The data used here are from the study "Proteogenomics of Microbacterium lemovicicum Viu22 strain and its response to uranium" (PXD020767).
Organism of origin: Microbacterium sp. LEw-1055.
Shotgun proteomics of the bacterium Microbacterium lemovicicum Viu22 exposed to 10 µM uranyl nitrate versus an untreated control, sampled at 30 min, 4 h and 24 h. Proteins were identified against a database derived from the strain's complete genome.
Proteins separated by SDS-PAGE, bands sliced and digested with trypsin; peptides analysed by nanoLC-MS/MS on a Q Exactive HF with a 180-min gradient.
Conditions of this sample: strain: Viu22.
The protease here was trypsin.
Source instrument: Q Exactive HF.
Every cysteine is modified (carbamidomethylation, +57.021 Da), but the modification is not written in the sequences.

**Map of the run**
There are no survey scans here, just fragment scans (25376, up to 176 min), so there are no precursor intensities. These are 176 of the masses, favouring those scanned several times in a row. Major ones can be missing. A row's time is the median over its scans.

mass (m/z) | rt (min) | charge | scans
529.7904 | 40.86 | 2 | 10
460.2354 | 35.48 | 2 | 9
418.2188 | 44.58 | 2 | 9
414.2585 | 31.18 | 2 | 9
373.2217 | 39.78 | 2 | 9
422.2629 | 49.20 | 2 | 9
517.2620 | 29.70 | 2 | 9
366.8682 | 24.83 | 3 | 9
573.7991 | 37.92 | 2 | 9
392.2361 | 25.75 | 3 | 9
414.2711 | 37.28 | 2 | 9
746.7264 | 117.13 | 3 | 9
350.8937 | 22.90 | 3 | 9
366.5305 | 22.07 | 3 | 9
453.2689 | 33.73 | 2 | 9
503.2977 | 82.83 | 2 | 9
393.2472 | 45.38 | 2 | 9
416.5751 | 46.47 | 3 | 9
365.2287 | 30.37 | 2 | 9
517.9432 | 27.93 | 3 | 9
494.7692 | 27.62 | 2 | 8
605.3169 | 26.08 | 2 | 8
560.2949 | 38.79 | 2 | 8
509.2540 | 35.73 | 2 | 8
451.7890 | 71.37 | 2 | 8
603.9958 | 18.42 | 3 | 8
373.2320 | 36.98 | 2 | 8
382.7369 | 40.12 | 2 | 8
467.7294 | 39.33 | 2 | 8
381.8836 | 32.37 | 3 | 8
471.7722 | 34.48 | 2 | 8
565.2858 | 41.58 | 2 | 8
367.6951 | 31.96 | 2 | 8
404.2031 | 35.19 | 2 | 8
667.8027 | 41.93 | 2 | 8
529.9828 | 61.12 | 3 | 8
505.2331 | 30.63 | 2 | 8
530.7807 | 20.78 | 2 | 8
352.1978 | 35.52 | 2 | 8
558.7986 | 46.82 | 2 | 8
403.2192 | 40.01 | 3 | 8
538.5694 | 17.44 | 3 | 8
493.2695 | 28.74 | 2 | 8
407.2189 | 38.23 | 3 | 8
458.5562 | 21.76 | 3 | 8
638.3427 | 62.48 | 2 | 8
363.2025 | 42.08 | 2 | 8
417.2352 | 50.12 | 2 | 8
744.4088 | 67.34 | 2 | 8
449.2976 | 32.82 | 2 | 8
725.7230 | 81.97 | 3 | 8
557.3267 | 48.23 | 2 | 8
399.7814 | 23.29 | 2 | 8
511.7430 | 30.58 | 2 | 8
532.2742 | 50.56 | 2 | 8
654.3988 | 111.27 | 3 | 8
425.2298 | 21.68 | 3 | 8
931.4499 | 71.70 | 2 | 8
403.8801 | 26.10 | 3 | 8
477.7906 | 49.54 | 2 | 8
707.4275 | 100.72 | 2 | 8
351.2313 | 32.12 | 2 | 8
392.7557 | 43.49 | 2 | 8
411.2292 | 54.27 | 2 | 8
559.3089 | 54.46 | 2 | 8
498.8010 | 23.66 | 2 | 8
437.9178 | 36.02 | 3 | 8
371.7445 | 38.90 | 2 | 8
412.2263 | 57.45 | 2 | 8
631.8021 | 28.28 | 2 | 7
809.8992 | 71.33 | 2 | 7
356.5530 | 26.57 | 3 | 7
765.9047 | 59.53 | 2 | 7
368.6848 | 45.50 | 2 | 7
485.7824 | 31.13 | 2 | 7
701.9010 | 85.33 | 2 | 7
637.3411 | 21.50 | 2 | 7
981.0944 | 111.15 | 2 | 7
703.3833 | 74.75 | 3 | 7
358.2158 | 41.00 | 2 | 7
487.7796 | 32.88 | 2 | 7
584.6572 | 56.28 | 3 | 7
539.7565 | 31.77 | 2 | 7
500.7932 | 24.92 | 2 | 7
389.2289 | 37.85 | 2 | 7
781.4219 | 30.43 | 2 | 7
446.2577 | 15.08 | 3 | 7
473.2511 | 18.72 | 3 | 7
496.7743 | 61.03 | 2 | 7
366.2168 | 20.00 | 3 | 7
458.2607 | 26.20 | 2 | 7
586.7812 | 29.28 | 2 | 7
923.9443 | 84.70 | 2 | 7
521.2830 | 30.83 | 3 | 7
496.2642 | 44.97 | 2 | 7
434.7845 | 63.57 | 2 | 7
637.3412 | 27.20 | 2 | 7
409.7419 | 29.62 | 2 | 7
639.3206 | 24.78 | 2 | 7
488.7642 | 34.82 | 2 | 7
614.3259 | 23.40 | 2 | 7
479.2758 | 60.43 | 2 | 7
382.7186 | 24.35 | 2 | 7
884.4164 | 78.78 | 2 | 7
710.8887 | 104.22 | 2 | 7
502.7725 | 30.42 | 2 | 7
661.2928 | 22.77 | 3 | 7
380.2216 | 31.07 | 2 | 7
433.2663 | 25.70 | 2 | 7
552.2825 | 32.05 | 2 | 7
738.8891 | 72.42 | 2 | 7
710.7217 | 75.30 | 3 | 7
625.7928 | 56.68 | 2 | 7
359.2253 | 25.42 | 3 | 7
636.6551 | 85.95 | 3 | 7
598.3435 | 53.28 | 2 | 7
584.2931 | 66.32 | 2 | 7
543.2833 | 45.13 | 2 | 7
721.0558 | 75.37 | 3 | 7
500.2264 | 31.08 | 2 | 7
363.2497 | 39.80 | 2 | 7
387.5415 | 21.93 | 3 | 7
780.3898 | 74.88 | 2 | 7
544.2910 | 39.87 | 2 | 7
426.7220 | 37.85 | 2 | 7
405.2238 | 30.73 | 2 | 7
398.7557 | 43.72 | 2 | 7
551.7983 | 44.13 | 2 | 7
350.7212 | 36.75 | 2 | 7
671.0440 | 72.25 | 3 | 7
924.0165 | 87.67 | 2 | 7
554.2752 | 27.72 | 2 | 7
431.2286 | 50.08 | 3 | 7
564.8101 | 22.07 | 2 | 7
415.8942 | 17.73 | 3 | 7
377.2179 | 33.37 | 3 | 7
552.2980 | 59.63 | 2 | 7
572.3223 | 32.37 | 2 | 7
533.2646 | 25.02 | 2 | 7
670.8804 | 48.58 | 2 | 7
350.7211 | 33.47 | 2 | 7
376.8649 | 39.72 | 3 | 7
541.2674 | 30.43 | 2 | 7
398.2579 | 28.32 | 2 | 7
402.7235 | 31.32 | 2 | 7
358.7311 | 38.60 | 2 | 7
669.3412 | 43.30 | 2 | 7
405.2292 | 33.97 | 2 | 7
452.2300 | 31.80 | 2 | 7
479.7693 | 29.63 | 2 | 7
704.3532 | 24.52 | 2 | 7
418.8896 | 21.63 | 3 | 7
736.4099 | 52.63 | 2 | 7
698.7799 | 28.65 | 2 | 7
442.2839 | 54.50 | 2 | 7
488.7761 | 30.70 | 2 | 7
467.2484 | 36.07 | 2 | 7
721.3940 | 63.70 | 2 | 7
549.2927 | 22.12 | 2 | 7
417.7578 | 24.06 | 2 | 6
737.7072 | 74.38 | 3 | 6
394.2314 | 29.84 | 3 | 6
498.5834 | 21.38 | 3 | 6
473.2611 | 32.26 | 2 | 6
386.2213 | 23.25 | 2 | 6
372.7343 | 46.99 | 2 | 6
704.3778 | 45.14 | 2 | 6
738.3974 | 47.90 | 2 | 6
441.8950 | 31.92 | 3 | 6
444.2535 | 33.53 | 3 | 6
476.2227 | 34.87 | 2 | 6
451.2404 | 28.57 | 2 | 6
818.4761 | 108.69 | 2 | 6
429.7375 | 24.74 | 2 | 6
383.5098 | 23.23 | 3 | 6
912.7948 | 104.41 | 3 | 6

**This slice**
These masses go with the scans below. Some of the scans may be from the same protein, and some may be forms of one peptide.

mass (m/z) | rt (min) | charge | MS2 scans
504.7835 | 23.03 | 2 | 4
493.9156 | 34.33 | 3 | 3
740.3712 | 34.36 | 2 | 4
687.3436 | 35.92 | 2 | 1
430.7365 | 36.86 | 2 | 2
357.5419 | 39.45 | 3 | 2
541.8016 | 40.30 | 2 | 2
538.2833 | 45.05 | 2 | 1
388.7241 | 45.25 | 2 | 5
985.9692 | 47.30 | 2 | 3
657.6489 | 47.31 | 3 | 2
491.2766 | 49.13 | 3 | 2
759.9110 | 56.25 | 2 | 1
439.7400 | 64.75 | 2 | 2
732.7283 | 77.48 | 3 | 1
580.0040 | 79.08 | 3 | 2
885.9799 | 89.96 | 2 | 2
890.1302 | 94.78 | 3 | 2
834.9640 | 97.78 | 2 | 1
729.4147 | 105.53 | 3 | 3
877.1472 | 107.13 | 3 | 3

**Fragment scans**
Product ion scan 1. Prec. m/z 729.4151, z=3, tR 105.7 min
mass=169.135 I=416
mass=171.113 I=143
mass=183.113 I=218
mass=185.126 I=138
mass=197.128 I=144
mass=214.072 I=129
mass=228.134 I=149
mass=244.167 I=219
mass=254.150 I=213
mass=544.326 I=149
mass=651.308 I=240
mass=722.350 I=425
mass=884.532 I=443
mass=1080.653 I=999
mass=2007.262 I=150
Assigned peaks:
mz,ion
544.326,y5
884.532,y9
1080.653,y11 +PV
651.308,b6
722.350,b7 +A
169.135,int PV-CO
197.128,int PV
228.134,int VGA
254.150,int PVG
Matches: {"HLVDDAALSALPVGALVVNVGR": "60%"}

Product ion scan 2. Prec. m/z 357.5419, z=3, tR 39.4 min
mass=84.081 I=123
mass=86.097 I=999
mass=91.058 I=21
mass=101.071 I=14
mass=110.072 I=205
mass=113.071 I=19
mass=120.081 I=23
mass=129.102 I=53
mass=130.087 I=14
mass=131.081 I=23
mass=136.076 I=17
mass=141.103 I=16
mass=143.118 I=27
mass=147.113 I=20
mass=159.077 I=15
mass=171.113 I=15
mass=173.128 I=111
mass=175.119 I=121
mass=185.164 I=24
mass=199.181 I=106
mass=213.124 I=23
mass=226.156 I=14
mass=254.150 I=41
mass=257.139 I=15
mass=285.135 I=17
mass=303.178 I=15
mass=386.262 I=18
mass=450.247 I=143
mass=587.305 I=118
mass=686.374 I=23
Assigned peaks:
mz,ion
175.119,y1 +R
303.178,y2 +Q
450.247,y3 +F
587.305,y4 +H
686.374,y5 +V
199.181,a2
131.081,int GT-CO
143.118,int LG-CO
159.077,int GT
171.113,int LG
257.139,int HF-CO
285.135,int HF
86.097,imm. L/I
101.071,imm. Q
110.072,imm. H
120.081,imm. F
Matches: {"LLGTVHFQR": "98%"}

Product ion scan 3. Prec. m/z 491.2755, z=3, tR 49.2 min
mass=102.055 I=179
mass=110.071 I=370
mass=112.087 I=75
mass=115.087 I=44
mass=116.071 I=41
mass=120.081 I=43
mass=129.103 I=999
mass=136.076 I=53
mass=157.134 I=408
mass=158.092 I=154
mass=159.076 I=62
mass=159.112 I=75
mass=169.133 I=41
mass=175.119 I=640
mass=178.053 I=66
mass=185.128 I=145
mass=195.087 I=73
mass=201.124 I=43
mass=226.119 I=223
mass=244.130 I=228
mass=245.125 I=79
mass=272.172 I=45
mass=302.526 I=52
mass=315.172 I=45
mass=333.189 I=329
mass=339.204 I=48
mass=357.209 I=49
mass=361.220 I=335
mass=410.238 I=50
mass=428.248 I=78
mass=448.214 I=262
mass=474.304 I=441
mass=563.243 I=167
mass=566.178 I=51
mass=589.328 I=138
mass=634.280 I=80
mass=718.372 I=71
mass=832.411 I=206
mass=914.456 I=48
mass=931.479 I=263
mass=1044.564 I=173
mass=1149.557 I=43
Assigned peaks:
mz,ion
175.119,y1 +R
361.220,y3 +SV
474.304,y4 +L
589.328,y5 +D
718.372,y6 +E
832.411,y7 +N
931.479,y8 +V
1044.564,y9 +I
185.128,b2 +LA
428.248,b4 +DK
158.092,y1-NH3
914.456,y8-NH3
410.238,b4-H2O
157.134,a2
201.124,int LS
244.130,int DK
357.209,int DKI
102.055,imm. E
112.087,imm. R-NH3
Matches: {"LADKIVNEDLSVR": "99%"}

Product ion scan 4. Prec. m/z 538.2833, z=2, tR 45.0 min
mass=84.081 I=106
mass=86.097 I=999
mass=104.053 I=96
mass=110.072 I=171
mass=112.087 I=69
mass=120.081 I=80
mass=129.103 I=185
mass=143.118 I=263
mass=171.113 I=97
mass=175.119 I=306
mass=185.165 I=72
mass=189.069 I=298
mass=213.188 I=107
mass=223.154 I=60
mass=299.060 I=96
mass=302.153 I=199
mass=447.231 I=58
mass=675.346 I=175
Assigned peaks:
mz,ion
175.119,y1 +R
447.231,y4 +SAN
675.346,y6 +EV
189.069,b2 +MG
302.153,b3 +L
143.118,int GL-CO
171.113,int GL
86.097,imm. L/I
104.053,imm. M
112.087,imm. R-NH3
Matches: {"MGLVEVSANR": "99%"}

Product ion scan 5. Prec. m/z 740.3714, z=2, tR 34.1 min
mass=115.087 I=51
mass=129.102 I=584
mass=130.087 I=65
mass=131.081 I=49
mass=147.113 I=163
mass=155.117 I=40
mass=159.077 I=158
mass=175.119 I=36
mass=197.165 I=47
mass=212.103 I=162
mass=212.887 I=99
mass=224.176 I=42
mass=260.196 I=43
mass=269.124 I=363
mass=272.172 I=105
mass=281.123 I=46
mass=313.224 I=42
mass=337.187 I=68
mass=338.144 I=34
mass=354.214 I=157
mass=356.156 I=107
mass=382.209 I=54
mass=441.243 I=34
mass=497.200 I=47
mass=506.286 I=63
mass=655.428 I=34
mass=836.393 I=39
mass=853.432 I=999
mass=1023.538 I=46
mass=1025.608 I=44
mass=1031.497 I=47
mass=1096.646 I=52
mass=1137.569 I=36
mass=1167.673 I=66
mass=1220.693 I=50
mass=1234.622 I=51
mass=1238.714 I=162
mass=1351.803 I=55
Assigned peaks:
mz,ion
175.119,y1 +R
272.172,y2 +P
506.286,y4 +PH
853.432,y7 +PSY
1023.538,y9 +GI
1234.622,y11 +PN
159.077,b2 +SA
497.200,b6-NH3
131.081,a2
269.124,int PNG
356.156,int SPNG
382.209,int PNGI
Matches: {"SASPNGIPSYPHPR": "99%"}

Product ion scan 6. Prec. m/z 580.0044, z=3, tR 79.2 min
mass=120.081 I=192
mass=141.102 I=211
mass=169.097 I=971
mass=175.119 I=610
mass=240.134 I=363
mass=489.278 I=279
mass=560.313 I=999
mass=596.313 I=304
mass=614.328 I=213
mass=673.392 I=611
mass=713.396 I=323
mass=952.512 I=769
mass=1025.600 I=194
Assigned peaks:
mz,ion
175.119,y1 +R
489.278,y5
560.313,y6 +A
673.392,y7 +L
1025.600,y11
614.328,b6
713.396,b7 +V
952.512,b10 +PAA
120.081,b2-NH3^2
596.313,b6-H2O
141.102,int PA-CO
169.097,int PA
240.134,int PAA
Matches: {"RVDAATVPAALLATAAAR": "90%"}

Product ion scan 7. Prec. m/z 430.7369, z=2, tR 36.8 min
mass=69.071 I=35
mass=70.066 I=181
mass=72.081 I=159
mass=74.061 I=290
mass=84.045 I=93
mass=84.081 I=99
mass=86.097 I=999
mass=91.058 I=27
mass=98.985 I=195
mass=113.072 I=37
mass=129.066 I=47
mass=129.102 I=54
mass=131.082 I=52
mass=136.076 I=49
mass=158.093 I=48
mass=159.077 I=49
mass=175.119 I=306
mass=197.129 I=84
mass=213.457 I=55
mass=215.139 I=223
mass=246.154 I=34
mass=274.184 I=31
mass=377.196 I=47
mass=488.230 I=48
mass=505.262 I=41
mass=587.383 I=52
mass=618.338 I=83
Assigned peaks:
mz,ion
175.119,y1 +R
246.154,y2 +A
377.196,y3 +M
505.262,y4 +Q
618.338,y5 +I
158.093,y1-NH3
488.230,y4-NH3
215.139,a2
84.045,imm. E-H2O
86.097,imm. L/I
Matches: {"EIIQMAR": "99%"}

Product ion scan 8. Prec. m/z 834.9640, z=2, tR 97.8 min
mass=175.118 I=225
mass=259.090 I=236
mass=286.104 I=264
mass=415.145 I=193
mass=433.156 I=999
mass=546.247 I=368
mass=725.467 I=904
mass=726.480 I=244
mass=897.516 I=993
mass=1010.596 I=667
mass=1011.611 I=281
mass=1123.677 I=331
Assigned peaks:
mz,ion
175.118,y1 +R
725.467,y7
897.516,y9 +GD
1010.596,y10 +L
1123.677,y11 +I
433.156,b4
546.247,b5 +I
286.104,b3-H2O
415.145,b4-H2O
259.090,int EE
Matches: {"SSEEIILGDLPAGIVR": "90%"}

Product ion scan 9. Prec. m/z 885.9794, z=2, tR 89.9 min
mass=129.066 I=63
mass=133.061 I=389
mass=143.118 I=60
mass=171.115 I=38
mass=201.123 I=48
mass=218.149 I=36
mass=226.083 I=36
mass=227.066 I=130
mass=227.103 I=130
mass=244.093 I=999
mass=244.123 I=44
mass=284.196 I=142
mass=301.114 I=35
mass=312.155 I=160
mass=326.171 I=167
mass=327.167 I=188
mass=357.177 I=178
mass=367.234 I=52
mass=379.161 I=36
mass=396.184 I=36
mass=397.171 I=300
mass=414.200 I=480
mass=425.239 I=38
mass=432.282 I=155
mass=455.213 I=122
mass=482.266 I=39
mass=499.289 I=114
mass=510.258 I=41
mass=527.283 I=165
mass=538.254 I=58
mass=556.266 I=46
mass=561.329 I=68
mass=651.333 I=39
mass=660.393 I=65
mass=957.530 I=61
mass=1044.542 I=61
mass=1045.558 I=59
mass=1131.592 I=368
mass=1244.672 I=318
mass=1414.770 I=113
Assigned peaks:
mz,ion
218.149,y2 +AK
432.282,y4 +TL
561.329,y5 +E
660.393,y6 +V
957.530,y9 +APE
1131.592,y11 +SS
1244.672,y12 +I
1414.770,y14 +GI
244.093,b2 +DQ
357.177,b3 +L
414.200,b4 +G
527.283,b5 +I
201.123,y2-NH3
226.083,b2-H2O
227.066,b2-NH3
396.184,b4-H2O
397.171,b4-NH3
510.258,b5-NH3
499.289,a5
143.118,int LG-CO
171.115,int LG
227.103,int PE
284.196,int LGI
326.171,int PEV
455.213,int PEVE
556.266,int PEVET
Matches: {"DQLGIISSAPEVETLAK": "99%"}

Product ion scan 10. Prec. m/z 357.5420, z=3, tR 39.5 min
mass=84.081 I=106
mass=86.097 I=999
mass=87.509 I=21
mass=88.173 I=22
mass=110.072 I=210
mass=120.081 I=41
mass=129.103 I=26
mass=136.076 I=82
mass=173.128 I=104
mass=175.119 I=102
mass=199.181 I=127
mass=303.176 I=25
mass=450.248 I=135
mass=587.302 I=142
Same precursor as scan 2 and at about the same time. Recurring here: scan 2's y1, y2, y3 and y4.
Assigned peaks:
mz,ion
175.119,y1 +R
303.176,y2 +Q
450.248,y3 +F
587.302,y4 +H
199.181,a2
86.097,imm. L/I
110.072,imm. H
120.081,imm. F
Matches: {"LLGTVHFQR": "99%"}

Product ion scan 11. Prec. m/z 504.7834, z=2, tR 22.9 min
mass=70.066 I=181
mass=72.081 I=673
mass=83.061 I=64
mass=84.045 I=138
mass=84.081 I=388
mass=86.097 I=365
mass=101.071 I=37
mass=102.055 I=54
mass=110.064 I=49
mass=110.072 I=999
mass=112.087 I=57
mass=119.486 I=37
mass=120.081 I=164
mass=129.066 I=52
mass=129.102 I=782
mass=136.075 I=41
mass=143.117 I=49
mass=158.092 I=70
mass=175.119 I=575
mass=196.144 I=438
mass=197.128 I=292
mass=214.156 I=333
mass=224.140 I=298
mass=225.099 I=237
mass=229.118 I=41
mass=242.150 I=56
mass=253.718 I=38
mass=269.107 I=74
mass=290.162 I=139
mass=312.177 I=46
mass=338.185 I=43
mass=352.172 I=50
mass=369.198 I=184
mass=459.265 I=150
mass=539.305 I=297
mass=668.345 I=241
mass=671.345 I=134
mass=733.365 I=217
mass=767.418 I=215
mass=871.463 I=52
Assigned peaks:
mz,ion
175.119,y1 +R
312.177,y2 +H
369.198,y3 +G
539.305,y5 +GI
668.345,y6 +E
767.418,y7 +V
242.150,b2 +QL
158.092,y1-NH3
352.172,y3-NH3
224.140,b2-H2O
101.071,a1
214.156,a2
229.118,int VE
72.081,imm. V
84.045,imm. E-H2O
86.097,imm. L/I
102.055,imm. E
110.072,imm. H
112.087,imm. R-NH3
Matches: {"QLVEGIGHR": "99%"}

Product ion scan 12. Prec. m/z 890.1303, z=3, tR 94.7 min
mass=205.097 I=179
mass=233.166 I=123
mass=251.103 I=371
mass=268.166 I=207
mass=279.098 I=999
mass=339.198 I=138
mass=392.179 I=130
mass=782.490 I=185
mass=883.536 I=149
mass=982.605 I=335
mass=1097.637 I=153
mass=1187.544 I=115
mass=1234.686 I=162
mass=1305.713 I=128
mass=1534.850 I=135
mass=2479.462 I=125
Assigned peaks:
mz,ion
782.490,y7
883.536,y8 +T
982.605,y9 +V
1097.637,y10 +D
1234.686,y11 +H
1305.713,y12 +A
1534.850,y15 +ASA
279.098,b2 +YD
392.179,b3 +L
251.103,a2
205.097,int FG
268.166,int PVA
Matches: {"YDLFGAEPVAAASAAHDVTPAQVVLR": "90%"}

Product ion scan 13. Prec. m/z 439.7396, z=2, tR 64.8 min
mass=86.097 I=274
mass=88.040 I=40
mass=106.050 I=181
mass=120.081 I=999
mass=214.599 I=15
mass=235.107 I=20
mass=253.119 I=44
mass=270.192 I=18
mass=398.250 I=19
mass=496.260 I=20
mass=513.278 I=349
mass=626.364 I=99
Assigned peaks:
mz,ion
106.050,y1 +S
253.119,y2 +F
270.192,b2 +RL
398.250,b3 +Q
513.278,b4 +D
626.364,b5 +L
88.040,y1-H2O
235.107,y2-H2O
496.260,b4-NH3
86.097,imm. L/I
120.081,imm. F
Matches: {"RLQDLFS": "99%"}

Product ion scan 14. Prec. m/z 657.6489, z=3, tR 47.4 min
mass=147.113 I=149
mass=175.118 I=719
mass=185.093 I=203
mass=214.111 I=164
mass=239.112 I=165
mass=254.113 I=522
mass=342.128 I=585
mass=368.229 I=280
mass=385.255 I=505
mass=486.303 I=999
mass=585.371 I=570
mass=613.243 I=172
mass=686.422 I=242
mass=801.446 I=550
Assigned peaks:
mz,ion
175.118,y1 +R
385.255,y3 +PL
486.303,y4 +T
585.371,y5 +V
686.422,y6 +T
801.446,y7 +D
368.229,y3-NH3
185.093,int PS
342.128,int PED
613.243,int PSSPED
Matches: {"AAPSSPEDASEQDTVTPLR": "90%"}

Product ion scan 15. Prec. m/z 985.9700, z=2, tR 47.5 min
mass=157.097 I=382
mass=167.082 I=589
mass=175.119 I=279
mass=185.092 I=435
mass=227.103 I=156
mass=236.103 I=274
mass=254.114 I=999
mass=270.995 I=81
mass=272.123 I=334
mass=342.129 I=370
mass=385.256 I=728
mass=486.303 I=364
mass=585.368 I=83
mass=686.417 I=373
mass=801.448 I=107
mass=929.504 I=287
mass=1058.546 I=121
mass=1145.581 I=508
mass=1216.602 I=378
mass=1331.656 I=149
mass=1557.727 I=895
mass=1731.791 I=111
The same neutral mass as scan 14, at another charge and at about the same time. Recurring here: that scan's y1, y3, y4, y5, y6 and y7.
Assigned peaks:
mz,ion
175.119,y1 +R
385.256,y3 +PL
486.303,y4 +T
585.368,y5 +V
686.417,y6 +T
801.448,y7 +D
929.504,y8 +Q
1058.546,y9 +E
1145.581,y10 +S
1216.602,y11 +A
1331.656,y12 +D
1557.727,y14 +PE
1731.791,y16 +SS
157.097,int PS-CO
167.082,int PS-H2O
185.092,int PS
227.103,int PE
254.114,int PSS-H2O
272.123,int PSS
342.129,int PED
Matches: {"AAPSSPEDASEQDTVTPLR": "99%"}

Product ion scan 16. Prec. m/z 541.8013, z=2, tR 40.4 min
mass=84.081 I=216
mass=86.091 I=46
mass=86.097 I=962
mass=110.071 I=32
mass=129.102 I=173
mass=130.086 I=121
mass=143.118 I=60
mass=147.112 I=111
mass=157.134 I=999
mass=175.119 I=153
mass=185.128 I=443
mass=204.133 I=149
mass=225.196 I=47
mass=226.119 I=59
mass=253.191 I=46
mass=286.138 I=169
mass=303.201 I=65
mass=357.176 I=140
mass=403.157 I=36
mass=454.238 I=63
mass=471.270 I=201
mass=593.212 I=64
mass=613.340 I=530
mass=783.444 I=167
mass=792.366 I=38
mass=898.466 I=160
Assigned peaks:
mz,ion
175.119,y1 +R
471.270,y4 +PQA
613.340,y6 +AA
783.444,y8 +GI
898.466,y9 +D
185.128,b2 +AL
357.176,b4 +DG
454.238,y4-NH3
157.134,a2
226.119,int PQ
286.138,int LDG
86.097,imm. L/I
Matches: {"ALDGIAAPQAR": "99%"}

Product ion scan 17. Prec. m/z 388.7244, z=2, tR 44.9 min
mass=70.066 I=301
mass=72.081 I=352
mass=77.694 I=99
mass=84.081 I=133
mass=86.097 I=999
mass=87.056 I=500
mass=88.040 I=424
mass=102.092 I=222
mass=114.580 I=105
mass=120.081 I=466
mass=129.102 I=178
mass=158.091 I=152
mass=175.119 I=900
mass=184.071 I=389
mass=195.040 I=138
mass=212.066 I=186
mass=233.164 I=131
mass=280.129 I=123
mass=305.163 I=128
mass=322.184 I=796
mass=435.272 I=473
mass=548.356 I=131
Assigned peaks: no ion series assigned
Matches: no reliable match

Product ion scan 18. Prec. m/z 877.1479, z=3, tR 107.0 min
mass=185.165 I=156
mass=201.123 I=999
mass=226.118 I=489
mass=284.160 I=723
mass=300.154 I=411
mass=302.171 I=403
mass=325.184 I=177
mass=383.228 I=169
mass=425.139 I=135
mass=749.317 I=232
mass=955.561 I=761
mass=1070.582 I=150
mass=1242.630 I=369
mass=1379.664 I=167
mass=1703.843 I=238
Assigned peaks:
mz,ion
955.561,y9
1070.582,y10 +D
1242.630,y12 +GD
201.123,b2 +TV
302.171,b3 +T
284.160,b3-H2O
383.228,b4-H2O
226.118,int PQ
300.154,int LDA
325.184,int PQV
425.139,int HGDD
Matches: {"TVTVLDALIPQVHGDDPATTSPLLR": "90%"}

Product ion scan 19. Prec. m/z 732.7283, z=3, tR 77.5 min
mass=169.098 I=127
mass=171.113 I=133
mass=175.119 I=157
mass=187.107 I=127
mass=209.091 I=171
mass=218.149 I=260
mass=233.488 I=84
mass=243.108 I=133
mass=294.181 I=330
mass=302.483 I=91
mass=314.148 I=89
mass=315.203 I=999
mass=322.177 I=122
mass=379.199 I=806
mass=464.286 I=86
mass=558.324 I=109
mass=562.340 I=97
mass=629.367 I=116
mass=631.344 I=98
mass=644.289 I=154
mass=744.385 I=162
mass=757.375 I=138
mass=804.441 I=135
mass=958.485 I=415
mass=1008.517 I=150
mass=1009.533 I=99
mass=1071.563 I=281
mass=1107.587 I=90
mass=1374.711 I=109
Assigned peaks:
mz,ion
218.149,y2 +AK
315.203,y3 +P
558.324,y5 +KD
629.367,y6 +A
744.385,y7 +D
958.485,y9 +DV
1071.563,y10 +I
1374.711,y13 +FGV
209.091,b2-NH3
322.177,b3-NH3
379.199,b4-NH3
562.340,b6-H2O
804.441,b8-H2O
1008.517,b10-H2O
1107.587,b11-H2O
169.098,int PA
171.113,int IG
243.108,int NQ
314.148,int ANQ
Matches: {"QPIGLANQFGVIDVDAKDPAK": "90%"}

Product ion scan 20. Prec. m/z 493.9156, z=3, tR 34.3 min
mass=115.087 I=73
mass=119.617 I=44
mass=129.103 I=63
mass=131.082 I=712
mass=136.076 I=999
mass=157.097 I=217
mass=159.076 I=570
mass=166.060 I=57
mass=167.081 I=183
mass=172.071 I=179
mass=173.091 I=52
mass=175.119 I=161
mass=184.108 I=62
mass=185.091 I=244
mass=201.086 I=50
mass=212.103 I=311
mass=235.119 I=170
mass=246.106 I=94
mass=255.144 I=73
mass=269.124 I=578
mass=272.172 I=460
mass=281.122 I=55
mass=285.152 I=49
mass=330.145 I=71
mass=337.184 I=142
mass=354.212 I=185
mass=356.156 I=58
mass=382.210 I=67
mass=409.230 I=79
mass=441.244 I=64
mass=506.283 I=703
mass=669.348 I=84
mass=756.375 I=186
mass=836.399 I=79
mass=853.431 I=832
Same neutral mass as scan 5, in a different charge state and at about the same time. The peaks in common include scan 5's b2, y1, y2, y4 and y7.
Assigned peaks:
mz,ion
175.119,y1 +R
272.172,y2 +P
409.230,y3 +H
506.283,y4 +P
669.348,y5 +Y
756.375,y6 +S
853.431,y7 +P
159.076,b2 +SA
246.106,b3 +S
255.144,y2-NH3
836.399,y7-NH3
131.082,a2
157.097,int SP-CO
167.081,int SP-H2O
172.071,int NG
184.108,int PN-CO
185.091,int SP
212.103,int PN
235.119,int PH
269.124,int PNG
356.156,int SPNG
382.210,int PNGI
136.076,imm. Y
Matches: {"SASPNGIPSYPHPR": "99%"}

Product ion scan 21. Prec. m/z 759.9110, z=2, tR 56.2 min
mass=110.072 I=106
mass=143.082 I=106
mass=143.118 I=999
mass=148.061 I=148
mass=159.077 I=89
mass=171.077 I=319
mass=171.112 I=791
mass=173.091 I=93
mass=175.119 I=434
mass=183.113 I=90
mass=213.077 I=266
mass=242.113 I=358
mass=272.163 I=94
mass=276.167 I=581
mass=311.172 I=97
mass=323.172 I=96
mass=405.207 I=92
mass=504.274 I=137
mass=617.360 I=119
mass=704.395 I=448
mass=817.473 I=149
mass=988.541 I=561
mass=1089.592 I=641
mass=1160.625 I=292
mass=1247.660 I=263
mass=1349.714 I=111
Assigned peaks:
mz,ion
175.119,y1 +R
276.167,y2 +T
405.207,y3 +E
504.274,y4 +V
617.360,y5 +L
704.395,y6 +S
817.473,y7 +L
988.541,y9 +GN
1089.592,y10 +T
1160.625,y11 +A
1247.660,y12 +S
171.112,b2 +AV
272.163,b3 +T
143.118,a2
159.077,int SA
173.091,int AT
Matches: {"AVTSATGNLSLVETR": "99%"}

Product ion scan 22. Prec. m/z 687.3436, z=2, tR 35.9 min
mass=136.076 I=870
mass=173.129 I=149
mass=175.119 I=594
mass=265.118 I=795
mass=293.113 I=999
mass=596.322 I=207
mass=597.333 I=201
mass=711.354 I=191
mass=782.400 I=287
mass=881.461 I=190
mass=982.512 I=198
Assigned peaks:
mz,ion
175.119,y1 +R
596.322,y5
711.354,y6 +D
782.400,y7 +A
881.461,y8 +V
982.512,y9 +T
293.113,b2 +YE
265.118,a2
136.076,imm. Y
Matches: {"YEVTVADGNIHR": "99%"}

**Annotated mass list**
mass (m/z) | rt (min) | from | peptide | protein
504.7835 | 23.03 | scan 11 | QLVEGIGHR | -
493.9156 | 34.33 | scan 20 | SASPNGIPSYPHPR | -
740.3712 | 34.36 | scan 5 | SASPNGIPSYPHPR | -
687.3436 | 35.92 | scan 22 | YEVTVADGNIHR | -
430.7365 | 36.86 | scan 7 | EIIQMAR | purF
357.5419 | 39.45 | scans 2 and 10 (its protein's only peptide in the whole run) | LLGTVHFQR | Magnesium transporter (A0A4Y3QL46) (rests on one peptide)
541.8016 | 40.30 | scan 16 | ALDGIAAPQAR | -
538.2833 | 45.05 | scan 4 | MGLVEVSANR | -
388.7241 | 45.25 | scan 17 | not assigned | -
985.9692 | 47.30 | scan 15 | AAPSSPEDASEQDTVTPLR | -
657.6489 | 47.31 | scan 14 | AAPSSPEDASEQDTVTPLR | -
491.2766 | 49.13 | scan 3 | LADKIVNEDLSVR | Chromosome partitioning protein ParB (A0A147F991)
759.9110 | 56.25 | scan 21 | AVTSATGNLSLVETR | -
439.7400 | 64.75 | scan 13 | RLQDLFS | -
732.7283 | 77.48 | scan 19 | QPIGLANQFGVIDVDAKDPAK | -
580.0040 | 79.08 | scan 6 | RVDAATVPAALLATAAAR | -
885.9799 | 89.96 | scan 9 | DQLGIISSAPEVETLAK | -
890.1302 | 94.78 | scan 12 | YDLFGAEPVAAASAAHDVTPAQVVLR | -
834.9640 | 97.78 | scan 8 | SSEEIILGDLPAGIVR | -
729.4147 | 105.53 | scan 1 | HLVDDAALSALPVGALVVNVGR (uncertain) | -
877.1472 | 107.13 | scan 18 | TVTVLDALIPQVHGDDPATTSPLLR | -